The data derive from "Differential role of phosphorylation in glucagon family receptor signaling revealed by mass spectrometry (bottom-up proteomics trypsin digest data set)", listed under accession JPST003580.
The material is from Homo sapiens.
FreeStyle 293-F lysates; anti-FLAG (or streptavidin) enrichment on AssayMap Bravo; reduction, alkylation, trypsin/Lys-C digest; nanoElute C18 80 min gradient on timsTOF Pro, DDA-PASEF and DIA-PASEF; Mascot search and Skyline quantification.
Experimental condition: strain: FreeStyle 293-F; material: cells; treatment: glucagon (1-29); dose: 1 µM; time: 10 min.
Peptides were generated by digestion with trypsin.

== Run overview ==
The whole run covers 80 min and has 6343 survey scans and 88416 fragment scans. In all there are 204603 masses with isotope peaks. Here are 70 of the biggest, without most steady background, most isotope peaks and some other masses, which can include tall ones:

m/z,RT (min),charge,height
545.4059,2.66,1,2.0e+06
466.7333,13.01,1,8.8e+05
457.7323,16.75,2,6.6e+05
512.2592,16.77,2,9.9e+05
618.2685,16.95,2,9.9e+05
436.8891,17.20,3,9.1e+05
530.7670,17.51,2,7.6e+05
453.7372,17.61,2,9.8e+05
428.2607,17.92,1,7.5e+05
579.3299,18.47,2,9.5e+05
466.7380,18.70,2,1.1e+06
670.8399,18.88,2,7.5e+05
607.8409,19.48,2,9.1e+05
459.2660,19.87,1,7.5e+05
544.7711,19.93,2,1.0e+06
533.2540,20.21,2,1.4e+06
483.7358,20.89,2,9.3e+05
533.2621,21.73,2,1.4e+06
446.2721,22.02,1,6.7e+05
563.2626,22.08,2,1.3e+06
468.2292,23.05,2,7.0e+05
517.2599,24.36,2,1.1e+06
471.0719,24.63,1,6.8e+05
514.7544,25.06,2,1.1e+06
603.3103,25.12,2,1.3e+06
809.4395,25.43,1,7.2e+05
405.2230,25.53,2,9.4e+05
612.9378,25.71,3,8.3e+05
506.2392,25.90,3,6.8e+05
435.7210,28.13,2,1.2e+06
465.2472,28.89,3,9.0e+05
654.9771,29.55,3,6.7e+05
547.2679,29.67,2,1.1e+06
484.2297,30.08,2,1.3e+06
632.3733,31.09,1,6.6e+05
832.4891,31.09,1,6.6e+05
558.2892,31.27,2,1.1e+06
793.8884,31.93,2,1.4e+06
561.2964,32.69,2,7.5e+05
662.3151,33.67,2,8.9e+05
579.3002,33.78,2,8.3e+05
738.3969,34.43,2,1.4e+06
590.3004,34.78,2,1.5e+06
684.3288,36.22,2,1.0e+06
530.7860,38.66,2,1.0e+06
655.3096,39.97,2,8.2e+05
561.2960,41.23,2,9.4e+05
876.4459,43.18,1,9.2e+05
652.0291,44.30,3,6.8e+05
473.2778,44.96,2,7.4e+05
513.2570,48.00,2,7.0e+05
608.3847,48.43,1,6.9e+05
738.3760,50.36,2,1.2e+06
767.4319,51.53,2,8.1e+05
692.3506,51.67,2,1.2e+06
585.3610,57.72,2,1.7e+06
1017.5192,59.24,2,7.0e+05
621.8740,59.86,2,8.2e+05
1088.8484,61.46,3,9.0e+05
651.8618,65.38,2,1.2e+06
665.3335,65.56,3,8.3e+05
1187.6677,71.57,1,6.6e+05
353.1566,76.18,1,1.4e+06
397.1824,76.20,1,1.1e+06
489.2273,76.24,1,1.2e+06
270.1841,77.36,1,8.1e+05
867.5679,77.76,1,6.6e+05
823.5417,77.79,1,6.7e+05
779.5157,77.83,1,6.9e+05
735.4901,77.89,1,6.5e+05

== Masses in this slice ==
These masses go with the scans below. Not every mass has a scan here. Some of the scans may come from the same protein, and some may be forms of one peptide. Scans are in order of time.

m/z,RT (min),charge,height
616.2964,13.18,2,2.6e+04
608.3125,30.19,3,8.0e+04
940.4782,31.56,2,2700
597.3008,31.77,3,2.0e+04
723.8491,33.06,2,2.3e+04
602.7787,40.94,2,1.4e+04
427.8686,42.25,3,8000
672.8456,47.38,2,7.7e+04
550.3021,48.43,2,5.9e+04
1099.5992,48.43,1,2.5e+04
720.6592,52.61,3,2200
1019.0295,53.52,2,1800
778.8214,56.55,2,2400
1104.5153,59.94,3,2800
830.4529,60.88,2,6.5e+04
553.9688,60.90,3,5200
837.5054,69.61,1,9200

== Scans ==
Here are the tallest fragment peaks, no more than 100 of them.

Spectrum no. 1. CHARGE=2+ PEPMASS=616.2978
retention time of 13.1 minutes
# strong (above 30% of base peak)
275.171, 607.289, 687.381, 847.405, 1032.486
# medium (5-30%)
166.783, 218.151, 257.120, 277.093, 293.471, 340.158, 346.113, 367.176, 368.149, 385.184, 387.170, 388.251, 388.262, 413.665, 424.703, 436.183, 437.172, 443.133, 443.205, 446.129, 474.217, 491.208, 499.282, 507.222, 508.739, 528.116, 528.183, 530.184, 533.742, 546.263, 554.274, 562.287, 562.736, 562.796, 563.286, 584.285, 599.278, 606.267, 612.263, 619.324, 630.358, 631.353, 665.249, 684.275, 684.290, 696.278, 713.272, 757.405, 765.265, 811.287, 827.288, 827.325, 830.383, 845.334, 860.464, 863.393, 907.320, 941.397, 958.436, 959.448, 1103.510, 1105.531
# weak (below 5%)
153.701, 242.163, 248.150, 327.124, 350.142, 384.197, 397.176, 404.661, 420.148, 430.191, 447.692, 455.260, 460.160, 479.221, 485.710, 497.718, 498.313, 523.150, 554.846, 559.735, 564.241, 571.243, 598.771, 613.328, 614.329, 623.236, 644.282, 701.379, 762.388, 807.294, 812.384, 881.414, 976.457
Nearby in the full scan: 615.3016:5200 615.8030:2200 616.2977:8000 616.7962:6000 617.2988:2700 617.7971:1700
Peak annotations: {"218.151": "y2", "275.171": "y3", "388.251": "y4", "630.358": "y6", "687.381": "y7", "847.405": "y8", "1032.486": "y10", "1103.510": "y11", "257.120": "b3", "385.184": "b4", "499.282": "y5-NH3", "613.328": "y6-NH3", "830.383": "y8-NH3", "958.436": "y9-NH3", "367.176": "b4-H2O", "368.149": "b4-NH3", "528.183": "b5-NH3", "827.325": "b8-NH3", "607.289": "prec-H2O(2+)", "460.160": "int. QC[Carbamidomethyl]GN", "959.448": "y9-NH3 M+1"}
Shortlist:
1. QAGQC[Carbamidomethyl]GNQIGAK, probability 99%

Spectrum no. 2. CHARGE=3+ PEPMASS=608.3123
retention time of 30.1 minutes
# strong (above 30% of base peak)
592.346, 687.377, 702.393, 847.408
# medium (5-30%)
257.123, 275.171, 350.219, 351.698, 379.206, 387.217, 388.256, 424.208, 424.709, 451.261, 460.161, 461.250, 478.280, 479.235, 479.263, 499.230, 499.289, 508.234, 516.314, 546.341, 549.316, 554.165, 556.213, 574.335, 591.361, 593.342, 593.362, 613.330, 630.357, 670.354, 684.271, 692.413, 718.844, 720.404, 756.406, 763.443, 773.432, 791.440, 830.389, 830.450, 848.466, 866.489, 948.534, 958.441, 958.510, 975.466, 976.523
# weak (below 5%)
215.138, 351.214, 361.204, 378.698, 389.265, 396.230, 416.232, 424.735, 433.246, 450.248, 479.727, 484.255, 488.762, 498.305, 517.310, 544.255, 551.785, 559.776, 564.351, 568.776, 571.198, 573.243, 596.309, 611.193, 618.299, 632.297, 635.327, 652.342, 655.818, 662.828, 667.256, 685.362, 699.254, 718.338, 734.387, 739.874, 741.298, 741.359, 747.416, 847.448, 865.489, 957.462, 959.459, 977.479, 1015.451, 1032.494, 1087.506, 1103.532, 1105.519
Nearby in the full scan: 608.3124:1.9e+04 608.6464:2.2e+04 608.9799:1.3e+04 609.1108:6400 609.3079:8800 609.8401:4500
Peak annotations: {"275.171": "y3", "388.256": "y4", "516.314": "y5", "630.357": "y6", "687.377": "y7", "847.408": "y8", "424.208": "y8(2+)", "975.466": "y9", "1032.494": "y10", "1103.532": "y11", "741.359": "y14(2+)", "847.448": "y16(2+)", "479.263": "b4", "592.346": "b5", "720.404": "b6", "791.440": "b7", "396.230": "b7(2+)", "848.466": "b8", "424.735": "b8(2+)", "976.523": "b9", "488.762": "b9(2+)", "568.776": "b10(2+)", "718.338": "b13(2+)", "499.289": "y5-NH3", "613.330": "y6-NH3", "670.354": "y7-NH3", "830.389": "y8-NH3", "958.441": "y9-NH3", "479.727": "y9-NH3(2+)", "1015.451": "y10-NH3", "508.234": "y10-NH3(2+)", "461.250": "b4-H2O", "574.335": "b5-H2O", "702.393": "b6-H2O", "351.698": "b6-H2O(2+)", "773.432": "b7-H2O", "387.217": "b7-H2O(2+)", "830.450": "b8-H2O", "958.510": "b9-H2O", "559.776": "b10-H2O(2+)", "215.138": "a2", "564.351": "a5", "692.413": "a6", "763.443": "a7", "257.123": "int. QAG", "350.219": "int. IVH", "379.206": "int. HIQ", "450.248": "int. HIQA", "460.161": "int. QC[Carbamidomethyl]GN", "478.280": "int. VHIQ"}
Shortlist:
1. EIVHIQAGQC[Carbamidomethyl]GNQIGAK, probability 50%
2. EIVHLQAGQC[Carbamidomethyl]GNQIGAK, probability 50%
These differ only by I and L, which have the same mass.

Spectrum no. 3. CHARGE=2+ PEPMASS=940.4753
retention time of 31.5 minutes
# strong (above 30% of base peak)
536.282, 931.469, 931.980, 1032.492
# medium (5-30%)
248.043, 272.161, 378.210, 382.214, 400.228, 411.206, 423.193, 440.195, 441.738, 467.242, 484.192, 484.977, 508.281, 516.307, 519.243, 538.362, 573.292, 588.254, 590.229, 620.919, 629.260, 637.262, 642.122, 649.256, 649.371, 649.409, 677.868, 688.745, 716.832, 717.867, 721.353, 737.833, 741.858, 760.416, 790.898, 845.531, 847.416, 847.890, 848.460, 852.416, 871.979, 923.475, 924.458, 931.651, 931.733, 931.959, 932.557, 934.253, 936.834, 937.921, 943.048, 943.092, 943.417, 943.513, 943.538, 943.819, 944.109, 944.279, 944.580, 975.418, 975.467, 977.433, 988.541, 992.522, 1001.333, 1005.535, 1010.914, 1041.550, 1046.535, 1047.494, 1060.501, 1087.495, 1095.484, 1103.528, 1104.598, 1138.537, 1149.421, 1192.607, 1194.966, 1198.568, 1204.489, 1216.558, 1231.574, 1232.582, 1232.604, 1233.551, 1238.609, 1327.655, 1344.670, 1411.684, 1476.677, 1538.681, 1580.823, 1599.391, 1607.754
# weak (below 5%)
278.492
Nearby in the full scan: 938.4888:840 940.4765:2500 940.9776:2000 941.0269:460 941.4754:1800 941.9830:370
Peak annotations: {"516.307": "y5", "847.416": "y8", "975.467": "y9", "1032.492": "y10", "1103.528": "y11", "1231.574": "y12", "1344.670": "y13", "1580.823": "y15", "790.898": "y15(2+)", "536.282": "b4", "649.371": "b5", "848.460": "b7", "1327.655": "y13-NH3", "1232.582": "b11-H2O", "1233.551": "b11-NH3", "737.833": "b13-H2O(2+)", "272.161": "a2", "931.469": "prec-H2O(2+)", "931.959": "prec-NH3(2+)"}
Shortlist:
1. [Carbamidomethyl]-EIVHIQAGQC[Carbamidomethyl]GNQIGAK, probability 35%
2. [Carbamidomethyl]-EIVHLQAGQC[Carbamidomethyl]GNQIGAK, probability 35%
These differ only by I and L, which have the same mass.

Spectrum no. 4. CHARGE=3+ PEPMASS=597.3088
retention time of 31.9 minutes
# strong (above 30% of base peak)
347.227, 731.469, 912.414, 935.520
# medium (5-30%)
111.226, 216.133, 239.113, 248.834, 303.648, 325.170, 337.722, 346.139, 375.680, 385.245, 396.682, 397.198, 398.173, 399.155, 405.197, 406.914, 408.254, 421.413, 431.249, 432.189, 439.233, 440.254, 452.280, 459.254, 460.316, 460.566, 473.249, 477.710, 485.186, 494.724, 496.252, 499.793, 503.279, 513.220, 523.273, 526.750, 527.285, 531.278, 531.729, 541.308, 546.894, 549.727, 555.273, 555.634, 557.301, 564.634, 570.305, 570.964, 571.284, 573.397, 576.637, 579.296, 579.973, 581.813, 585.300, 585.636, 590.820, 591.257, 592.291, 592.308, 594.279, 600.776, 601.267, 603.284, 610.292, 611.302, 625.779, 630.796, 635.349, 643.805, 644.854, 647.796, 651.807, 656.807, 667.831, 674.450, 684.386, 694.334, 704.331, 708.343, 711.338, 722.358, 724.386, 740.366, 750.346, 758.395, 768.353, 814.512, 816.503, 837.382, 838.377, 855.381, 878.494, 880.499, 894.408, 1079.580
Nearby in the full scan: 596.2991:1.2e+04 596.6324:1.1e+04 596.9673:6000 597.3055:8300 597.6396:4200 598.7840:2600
Peak annotations: {"347.227": "y3", "460.316": "y4", "573.397": "y5", "674.450": "y6", "337.722": "y6(2+)", "731.469": "y7", "878.494": "y8", "935.520": "y9", "1079.580": "y11", "590.820": "y12(2+)", "239.113": "b2", "439.233": "b4", "496.252": "b5", "610.292": "b7", "711.338": "b8", "768.353": "b9", "855.381": "b10", "912.414": "b11", "722.358": "b16(2+)", "216.133": "y2-H2O", "431.249": "y8-NH3(2+)", "459.254": "y9-H2O(2+)", "531.278": "y11-H2O(2+)", "581.813": "y12-H2O(2+)", "667.831": "y15-NH3(2+)", "724.386": "y16-NH3(2+)", "592.291": "b7-H2O", "750.346": "b9-H2O", "375.680": "b9-H2O(2+)", "837.382": "b10-H2O", "894.408": "b11-H2O", "549.727": "b13-H2O(2+)", "656.807": "b15-H2O(2+)", "740.366": "a9", "385.245": "int. GTLL"}
Shortlist:
1. THSLGGGTGSGM[Oxidation]GTLLISK, probability 50%
2. THSLGGGTGSGM[Oxidation]GTLLLSK, probability 50%
These differ only by I and L, which have the same mass.

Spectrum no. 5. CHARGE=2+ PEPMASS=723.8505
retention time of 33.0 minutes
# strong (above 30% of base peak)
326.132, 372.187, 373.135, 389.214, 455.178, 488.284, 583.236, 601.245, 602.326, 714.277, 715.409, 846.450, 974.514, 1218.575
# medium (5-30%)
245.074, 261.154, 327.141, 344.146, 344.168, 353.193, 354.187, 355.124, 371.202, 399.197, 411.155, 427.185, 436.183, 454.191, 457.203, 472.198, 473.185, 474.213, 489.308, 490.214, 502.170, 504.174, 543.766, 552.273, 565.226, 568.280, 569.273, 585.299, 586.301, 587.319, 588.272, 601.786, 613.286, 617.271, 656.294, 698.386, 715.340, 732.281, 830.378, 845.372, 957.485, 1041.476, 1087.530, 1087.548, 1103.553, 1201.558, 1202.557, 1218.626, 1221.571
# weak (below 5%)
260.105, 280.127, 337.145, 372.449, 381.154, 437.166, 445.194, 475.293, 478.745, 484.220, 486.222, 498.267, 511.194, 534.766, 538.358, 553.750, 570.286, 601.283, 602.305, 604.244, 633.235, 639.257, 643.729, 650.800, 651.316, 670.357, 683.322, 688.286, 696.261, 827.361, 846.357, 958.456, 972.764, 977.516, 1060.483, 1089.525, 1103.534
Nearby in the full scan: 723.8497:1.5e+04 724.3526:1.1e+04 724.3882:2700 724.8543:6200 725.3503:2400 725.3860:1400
Peak annotations: {"261.154": "y2", "389.214": "y3", "488.284": "y4", "602.326": "y5", "715.409": "y6", "846.450": "y7", "974.514": "y8", "1103.553": "y9", "552.273": "y9(2+)", "1218.575": "y10", "344.146": "b3", "473.185": "b4", "601.245": "b5", "732.281": "b6", "845.372": "b7", "371.202": "y3-H2O", "372.187": "y3-NH3", "585.299": "y5-NH3", "698.386": "y6-NH3", "957.485": "y8-NH3", "543.766": "y9-NH3(2+)", "1201.558": "y10-NH3", "601.283": "y10-NH3(2+)", "326.132": "b3-H2O", "455.178": "b4-H2O", "583.236": "b5-H2O", "714.277": "b6-H2O", "827.361": "b7-H2O", "445.194": "a4", "715.340": "prec-NH3(2+)", "245.074": "int. DE", "260.105": "int. QM", "355.124": "int. DEQ-H2O", "373.135": "int. DEQ", "504.174": "int. DEQM", "601.786": "y10-NH3(2+) M+1", "1202.557": "y10-NH3 M+1"}
Shortlist:
1. EVDEQMLNVQNK, probability 99%

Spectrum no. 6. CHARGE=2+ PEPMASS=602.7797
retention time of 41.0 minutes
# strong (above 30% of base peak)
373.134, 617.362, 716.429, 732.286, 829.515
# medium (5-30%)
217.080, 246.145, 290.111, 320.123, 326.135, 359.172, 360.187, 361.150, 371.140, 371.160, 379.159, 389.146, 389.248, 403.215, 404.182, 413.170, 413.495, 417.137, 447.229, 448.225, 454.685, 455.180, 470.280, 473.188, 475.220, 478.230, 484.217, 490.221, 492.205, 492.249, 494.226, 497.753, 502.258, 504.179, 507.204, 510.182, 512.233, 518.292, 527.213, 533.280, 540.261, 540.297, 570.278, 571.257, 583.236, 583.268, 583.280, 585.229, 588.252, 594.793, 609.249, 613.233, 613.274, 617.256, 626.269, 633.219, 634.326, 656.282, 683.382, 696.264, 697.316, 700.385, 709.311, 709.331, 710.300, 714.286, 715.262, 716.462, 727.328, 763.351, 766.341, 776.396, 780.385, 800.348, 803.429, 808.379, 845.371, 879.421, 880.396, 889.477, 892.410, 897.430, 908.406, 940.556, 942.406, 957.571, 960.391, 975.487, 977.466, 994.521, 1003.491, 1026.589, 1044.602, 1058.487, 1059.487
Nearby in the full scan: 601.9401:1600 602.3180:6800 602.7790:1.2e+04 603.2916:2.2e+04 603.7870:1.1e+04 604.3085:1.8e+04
Relative to scan 5, this peptide measures about 242.14 Da lighter. Recurring here: scan 5's b4, b6 and b7. Moved by the same mass: scan 5's y4 to 246.145 (y2 here), y5 to 360.187 (y3 here).
Peak annotations: {"246.145": "y2", "360.187": "y3", "473.188": "b4", "732.286": "b6", "845.371": "b7", "1058.487": "b9", "326.135": "b3-H2O", "455.180": "b4-H2O", "583.236": "b5-H2O", "715.262": "b6-NH3"}
Shortlist:
1. EVDEQMLNVQ, probability 80%

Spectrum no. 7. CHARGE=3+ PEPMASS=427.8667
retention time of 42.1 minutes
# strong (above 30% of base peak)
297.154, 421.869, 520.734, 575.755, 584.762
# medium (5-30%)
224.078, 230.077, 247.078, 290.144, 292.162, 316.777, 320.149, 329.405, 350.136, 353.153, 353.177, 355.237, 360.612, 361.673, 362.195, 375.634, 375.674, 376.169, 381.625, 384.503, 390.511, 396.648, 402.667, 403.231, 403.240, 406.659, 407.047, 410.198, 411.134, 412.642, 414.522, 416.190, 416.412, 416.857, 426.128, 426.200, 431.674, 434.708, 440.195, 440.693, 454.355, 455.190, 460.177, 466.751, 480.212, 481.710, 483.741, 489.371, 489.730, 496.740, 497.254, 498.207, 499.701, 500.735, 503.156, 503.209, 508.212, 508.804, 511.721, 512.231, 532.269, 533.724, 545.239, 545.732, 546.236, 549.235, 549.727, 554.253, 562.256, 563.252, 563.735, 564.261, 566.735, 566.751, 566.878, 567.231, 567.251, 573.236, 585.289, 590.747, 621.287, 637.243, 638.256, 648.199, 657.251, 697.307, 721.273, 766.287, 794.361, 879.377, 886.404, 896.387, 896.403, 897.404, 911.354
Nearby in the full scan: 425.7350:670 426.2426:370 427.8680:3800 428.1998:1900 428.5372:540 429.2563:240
Peak annotations: {"290.144": "y2", "403.231": "y3", "532.269": "y4", "897.404": "y7", "584.762": "y9(2+)", "375.674": "b6(2+)", "879.377": "b7", "440.195": "b7(2+)", "496.740": "b8(2+)", "554.253": "b9(2+)", "498.207": "y8-NH3(2+)", "575.755": "y9-H2O(2+)", "431.674": "b7-NH3(2+)", "545.239": "b9-H2O(2+)", "545.732": "b9-NH3(2+)", "421.869": "prec-H2O(3+)"}
Shortlist:
1. LRDMM[Oxidation]SEIDR, probability 50%
2. LRDM[Oxidation]MSEIDR, probability 25%
The doubt is over which residue is modified.

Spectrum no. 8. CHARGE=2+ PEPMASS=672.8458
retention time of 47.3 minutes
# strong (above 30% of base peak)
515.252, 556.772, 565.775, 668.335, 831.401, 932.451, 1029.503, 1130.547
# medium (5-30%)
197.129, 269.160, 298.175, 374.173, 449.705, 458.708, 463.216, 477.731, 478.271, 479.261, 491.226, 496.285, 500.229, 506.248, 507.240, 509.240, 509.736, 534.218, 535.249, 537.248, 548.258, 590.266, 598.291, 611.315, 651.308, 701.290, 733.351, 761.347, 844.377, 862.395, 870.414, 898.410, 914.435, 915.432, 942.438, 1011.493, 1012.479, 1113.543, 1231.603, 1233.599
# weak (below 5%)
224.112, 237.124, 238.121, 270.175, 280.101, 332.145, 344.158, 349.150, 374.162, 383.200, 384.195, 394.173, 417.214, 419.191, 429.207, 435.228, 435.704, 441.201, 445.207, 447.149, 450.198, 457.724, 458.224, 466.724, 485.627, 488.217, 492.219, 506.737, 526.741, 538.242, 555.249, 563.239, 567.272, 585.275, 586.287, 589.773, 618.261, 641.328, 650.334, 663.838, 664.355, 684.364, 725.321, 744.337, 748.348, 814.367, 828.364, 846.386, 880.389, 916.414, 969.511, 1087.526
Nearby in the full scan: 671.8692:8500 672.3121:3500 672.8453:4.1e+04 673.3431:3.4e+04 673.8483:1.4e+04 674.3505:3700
Peak annotations: {"269.160": "y2", "383.200": "y3", "496.285": "y4", "611.315": "y5", "668.335": "y6", "831.401": "y7", "932.451": "y8", "466.724": "y8(2+)", "1029.503": "y9", "515.252": "y9(2+)", "1130.547": "y10", "565.775": "y10(2+)", "1231.603": "y11", "479.261": "y4-NH3", "650.334": "y6-H2O", "651.308": "y6-NH3", "814.367": "y7-NH3", "914.435": "y8-H2O", "915.432": "y8-NH3", "457.724": "y8-H2O(2+)", "1011.493": "y9-H2O", "1012.479": "y9-NH3", "506.248": "y9-H2O(2+)", "506.737": "y9-NH3(2+)", "556.772": "y10-H2O(2+)", "197.129": "b2-H2O", "298.175": "b3-H2O", "598.291": "b11-H2O(2+)", "663.838": "prec-H2O(2+)", "419.191": "int. PTYG", "463.216": "int. TPTY", "534.218": "int. PTYGD"}
Shortlist:
1. LTTPTYGDLNHL, probability 99%

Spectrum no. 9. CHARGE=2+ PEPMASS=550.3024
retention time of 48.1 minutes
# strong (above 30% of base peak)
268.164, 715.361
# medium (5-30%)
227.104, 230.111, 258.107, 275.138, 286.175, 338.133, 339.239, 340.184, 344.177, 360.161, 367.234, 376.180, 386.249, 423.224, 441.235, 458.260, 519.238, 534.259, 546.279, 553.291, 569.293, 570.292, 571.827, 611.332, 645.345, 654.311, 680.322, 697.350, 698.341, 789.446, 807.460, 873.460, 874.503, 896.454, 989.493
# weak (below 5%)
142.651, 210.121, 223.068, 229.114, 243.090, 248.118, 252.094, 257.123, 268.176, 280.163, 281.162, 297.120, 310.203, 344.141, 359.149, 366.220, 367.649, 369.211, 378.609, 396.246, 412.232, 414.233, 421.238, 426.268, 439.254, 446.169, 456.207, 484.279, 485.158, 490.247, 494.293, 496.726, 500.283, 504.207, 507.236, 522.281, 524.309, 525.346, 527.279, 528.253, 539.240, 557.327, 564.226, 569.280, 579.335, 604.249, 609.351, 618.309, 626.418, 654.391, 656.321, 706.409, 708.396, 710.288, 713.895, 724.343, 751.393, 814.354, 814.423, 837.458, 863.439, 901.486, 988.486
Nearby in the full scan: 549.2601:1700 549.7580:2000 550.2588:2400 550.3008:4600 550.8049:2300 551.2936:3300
Peak annotations: {"275.138": "y2", "376.180": "y3", "618.309": "y5", "715.361": "y6", "814.423": "y7", "286.175": "b3", "611.332": "b6", "257.123": "y2-H2O", "258.107": "y2-NH3", "697.350": "y6-H2O", "698.341": "y6-NH3", "268.164": "b3-H2O", "367.234": "b4-H2O", "706.409": "b7-H2O", "807.460": "b8-H2O", "340.184": "int. PEL", "344.177": "int. ELT", "439.254": "int. VPEL", "441.235": "int. PELT", "569.293": "int. PELTQ"}
Shortlist:
1. ALTVPELTQQ, probability 99%

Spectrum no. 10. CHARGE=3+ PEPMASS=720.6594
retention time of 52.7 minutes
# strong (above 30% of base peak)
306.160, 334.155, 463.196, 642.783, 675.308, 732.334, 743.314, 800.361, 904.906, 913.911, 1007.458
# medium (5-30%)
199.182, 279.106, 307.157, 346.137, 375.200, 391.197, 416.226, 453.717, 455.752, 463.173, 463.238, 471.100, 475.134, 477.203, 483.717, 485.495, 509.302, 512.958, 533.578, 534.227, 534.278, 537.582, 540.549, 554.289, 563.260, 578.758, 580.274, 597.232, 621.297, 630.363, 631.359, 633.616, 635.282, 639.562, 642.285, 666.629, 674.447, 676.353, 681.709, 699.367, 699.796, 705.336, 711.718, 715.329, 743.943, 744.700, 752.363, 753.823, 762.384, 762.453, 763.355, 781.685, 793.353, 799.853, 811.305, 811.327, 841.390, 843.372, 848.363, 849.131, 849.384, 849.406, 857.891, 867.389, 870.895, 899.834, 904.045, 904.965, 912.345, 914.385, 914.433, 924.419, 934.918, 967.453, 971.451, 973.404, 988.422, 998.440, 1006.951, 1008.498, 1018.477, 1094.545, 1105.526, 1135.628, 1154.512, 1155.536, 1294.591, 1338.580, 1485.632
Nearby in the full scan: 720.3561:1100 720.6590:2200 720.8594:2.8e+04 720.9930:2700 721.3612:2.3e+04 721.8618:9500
Peak annotations: {"477.203": "y4", "534.227": "y5", "635.282": "y6", "732.334": "y7", "1154.512": "y11", "642.285": "y12(2+)", "699.796": "y13(2+)", "1485.632": "y14", "743.314": "y14(2+)", "799.853": "y15(2+)", "849.384": "y16(2+)", "913.911": "y17(2+)", "1006.951": "y18(2+)", "334.155": "b2", "463.196": "b3", "762.384": "b6", "763.355": "b13(2+)", "904.906": "y17-H2O(2+)", "988.422": "b8-H2O", "563.260": "b9-H2O(2+)", "306.160": "a2", "1007.458": "y18(2+) M+1"}
Shortlist:
1. FWEVISDEHGIDPTGTYHG, probability 99%

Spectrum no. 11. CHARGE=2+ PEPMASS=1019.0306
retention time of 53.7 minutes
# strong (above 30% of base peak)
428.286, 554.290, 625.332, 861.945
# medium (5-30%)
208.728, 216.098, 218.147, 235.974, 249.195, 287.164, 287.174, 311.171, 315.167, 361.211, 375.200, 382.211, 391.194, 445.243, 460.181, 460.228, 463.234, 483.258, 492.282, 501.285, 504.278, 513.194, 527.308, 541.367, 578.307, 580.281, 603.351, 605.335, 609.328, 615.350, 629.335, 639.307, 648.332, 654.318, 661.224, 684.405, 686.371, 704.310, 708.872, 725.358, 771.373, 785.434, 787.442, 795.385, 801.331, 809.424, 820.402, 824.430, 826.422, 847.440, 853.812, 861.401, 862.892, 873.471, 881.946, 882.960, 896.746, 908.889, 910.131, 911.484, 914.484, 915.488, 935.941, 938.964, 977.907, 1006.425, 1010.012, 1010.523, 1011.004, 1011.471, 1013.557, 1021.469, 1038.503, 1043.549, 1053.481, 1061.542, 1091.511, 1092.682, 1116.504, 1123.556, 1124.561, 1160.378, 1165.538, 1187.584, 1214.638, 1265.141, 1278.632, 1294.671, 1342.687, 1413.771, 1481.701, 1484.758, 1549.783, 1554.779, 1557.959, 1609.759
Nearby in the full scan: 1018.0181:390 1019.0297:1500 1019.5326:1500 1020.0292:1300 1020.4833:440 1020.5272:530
Peak annotations: {"218.147": "y2", "428.286": "y4", "541.367": "y5", "785.434": "y7", "914.484": "y8", "1013.557": "y9", "1554.779": "y15", "861.945": "y17(2+)", "911.484": "y18(2+)", "216.098": "b3", "315.167": "b4", "483.258": "b6", "554.290": "b7", "625.332": "b8", "824.430": "b10", "1123.556": "b13", "1609.759": "b17", "1010.012": "prec-H2O(2+)", "1010.523": "prec-NH3(2+)", "311.171": "int. PAAA", "382.211": "int. PAAAA", "1124.561": "b13 M+1"}
Shortlist:
1. SGAVPAAAAQEAVEEDIPIAK, probability 99%

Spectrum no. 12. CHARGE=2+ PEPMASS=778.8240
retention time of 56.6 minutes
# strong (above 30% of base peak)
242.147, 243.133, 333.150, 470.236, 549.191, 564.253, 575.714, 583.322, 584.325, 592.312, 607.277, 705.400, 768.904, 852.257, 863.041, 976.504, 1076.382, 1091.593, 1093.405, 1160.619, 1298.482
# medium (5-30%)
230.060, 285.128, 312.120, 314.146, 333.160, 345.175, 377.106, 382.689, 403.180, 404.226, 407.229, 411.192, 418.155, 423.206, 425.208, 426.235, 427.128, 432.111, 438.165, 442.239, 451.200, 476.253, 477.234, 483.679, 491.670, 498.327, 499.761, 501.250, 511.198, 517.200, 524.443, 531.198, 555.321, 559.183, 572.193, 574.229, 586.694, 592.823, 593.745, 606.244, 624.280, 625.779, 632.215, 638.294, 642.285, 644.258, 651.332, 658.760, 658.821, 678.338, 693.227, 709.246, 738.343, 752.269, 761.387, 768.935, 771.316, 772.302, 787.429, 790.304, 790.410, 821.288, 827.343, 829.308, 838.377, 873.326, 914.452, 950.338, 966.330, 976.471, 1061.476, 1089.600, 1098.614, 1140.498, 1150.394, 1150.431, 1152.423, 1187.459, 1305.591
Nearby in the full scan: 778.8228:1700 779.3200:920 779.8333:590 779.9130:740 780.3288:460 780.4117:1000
Peak annotations: {"407.229": "y3", "592.312": "y5", "705.400": "y6", "1140.498": "y9", "852.257": "b7", "1093.405": "b9", "1150.431": "b10", "243.133": "y2-NH3", "312.120": "b3-H2O", "559.183": "b5-H2O", "1076.382": "b9-NH3"}
Shortlist:
1. EAESC[Carbamidomethyl]DC[Carbamidomethyl]LQGFQL, probability 65%

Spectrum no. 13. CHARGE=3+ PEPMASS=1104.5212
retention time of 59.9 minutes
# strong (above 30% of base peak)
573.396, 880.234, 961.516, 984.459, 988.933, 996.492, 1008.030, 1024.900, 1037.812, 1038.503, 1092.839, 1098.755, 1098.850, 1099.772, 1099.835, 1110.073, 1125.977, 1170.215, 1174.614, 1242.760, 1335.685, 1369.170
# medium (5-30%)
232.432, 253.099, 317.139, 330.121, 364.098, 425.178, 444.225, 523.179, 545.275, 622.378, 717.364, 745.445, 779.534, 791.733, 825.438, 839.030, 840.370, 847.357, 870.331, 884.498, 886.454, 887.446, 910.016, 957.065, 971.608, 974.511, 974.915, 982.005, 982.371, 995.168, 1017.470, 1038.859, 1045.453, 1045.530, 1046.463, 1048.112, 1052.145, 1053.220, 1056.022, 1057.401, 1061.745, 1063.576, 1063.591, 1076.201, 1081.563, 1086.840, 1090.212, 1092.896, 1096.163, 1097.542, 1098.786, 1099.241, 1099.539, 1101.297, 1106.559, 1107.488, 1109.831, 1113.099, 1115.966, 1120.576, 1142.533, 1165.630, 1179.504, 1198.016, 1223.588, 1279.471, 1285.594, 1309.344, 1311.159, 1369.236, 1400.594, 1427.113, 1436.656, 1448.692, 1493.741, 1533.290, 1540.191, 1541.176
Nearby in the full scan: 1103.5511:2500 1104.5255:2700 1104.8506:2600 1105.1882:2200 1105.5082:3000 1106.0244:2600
Peak annotations: {"573.396": "y5", "1063.576": "y11", "1335.685": "y15", "887.446": "y19(2+)", "1008.030": "y21(2+)", "1081.563": "y22(2+)", "1110.073": "y23(2+)", "1037.812": "y30(3+)", "988.933": "b17(2+)", "1279.471": "b11-H2O", "1115.966": "b21-H2O(2+)"}
Shortlist:
1. EAESC[Carbamidomethyl]DC[Carbamidomethyl]LQGFQLTHSLGGGTGSGMGTLLISK, probability 40%
2. EAESC[Carbamidomethyl]DC[Carbamidomethyl]LQGFQLTHSLGGGTGSGMGTLLLSK, probability 20%
These differ only by I and L, which have the same mass.

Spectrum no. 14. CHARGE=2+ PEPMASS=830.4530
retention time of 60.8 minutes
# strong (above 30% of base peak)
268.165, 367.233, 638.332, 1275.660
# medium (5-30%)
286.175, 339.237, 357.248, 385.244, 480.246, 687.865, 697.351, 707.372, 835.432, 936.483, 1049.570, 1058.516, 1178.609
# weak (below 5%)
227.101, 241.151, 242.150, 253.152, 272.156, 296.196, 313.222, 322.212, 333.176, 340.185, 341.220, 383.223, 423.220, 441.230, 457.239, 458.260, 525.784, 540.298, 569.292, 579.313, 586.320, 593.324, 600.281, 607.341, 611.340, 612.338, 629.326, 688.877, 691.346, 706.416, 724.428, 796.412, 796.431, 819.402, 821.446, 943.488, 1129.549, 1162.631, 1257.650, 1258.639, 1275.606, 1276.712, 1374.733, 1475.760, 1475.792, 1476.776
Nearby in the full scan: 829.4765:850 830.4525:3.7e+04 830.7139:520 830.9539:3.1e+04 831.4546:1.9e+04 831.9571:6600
Compared with scan 9, this peptide measures about 560.30 Da heavier. Shared peaks include that scan's b3 and b6. Moved by the same mass: that scan's y2 to 835.432 (y7 here), y3 to 936.483 (y8 here), y5 to 1178.609 (y10 here), y6 to 1275.660 (y11 here), y7 to 1374.733 (y12 here).
Peak annotations: {"333.176": "y3", "480.246": "y4", "579.313": "y5", "707.372": "y6", "835.432": "y7", "936.483": "y8", "1049.570": "y9", "1178.609": "y10", "1275.660": "y11", "638.332": "y11(2+)", "1374.733": "y12", "687.865": "y12(2+)", "1475.760": "y13", "286.175": "b3", "385.244": "b4", "611.340": "b6", "724.428": "b7", "1257.650": "y11-H2O", "1258.639": "y11-NH3", "629.326": "y11-H2O(2+)", "268.165": "b3-H2O", "367.233": "b4-H2O", "593.324": "b6-H2O", "706.416": "b7-H2O", "1162.631": "b11-H2O", "357.248": "a4", "821.446": "prec-H2O(2+)", "227.101": "int. PE", "340.185": "int. PEL", "457.239": "int. TQQV", "569.292": "int. PELTQ", "697.351": "int. PELTQQ", "1476.776": "y13 M+1"}
Shortlist:
1. ALTVPELTQQVFDAK, probability 99%

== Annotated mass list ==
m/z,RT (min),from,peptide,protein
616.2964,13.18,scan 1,QAGQC[Carbamidomethyl]GNQIGAK,TUBB (or a close relative)
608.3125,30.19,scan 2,EIVHIQAGQC[Carbamidomethyl]GNQIGAK (I or L uncertain),TUBB (or a close relative)
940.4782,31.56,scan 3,[Carbamidomethyl]-EIVHIQAGQC[Carbamidomethyl]GNQIGAK (only a guess),"TUBB (or a close relative), if the peptide is right"
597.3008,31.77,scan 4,THSLGGGTGSGM[Oxidation]GTLLISK (I or L uncertain),TUBB (or a close relative)
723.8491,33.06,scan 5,EVDEQMLNVQNK,TUBB (or a close relative)
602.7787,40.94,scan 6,EVDEQMLNVQ (uncertain),"TUBB (or a close relative), if the peptide is right"
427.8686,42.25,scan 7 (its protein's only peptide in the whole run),LRDMM[Oxidation]SEIDR (only a guess),"CALML3, if the peptide is right (rests on one peptide)"
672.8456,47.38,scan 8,LTTPTYGDLNHL,TUBB (or a close relative)
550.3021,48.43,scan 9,ALTVPELTQQ,TUBB (or a close relative)
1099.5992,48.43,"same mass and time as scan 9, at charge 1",ALTVPELTQQ,TUBB (or a close relative)
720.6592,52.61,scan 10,FWEVISDEHGIDPTGTYHG,TUBB (or a close relative)
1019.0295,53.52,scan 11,SGAVPAAAAQEAVEEDIPIAK,MRPL12
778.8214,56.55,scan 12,EAESC[Carbamidomethyl]DC[Carbamidomethyl]LQGFQL (uncertain),"TUBB (or a close relative), if the peptide is right"
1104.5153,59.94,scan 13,EAESC[Carbamidomethyl]DC[Carbamidomethyl]LQGFQLTHSLGGGTGSGMGTLLISK (only a guess),"TUBB (or a close relative), if the peptide is right"
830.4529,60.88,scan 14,ALTVPELTQQVFDAK,TUBB
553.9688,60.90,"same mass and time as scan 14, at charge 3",ALTVPELTQQVFDAK,TUBB
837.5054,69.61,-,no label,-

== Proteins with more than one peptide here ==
- Scans 1, 2, 4, 5, 8, 9, 10 and 14: 8 peptides of Tubulin beta chain (TUBB, P07437). These scans cover residues 3-38, 136-154, 217-228, 283-297 and 325-336 of its 444 residues. 7 of the peptides could also come from a close relative. Scans 3, 6, 12 and 13 may belong here too.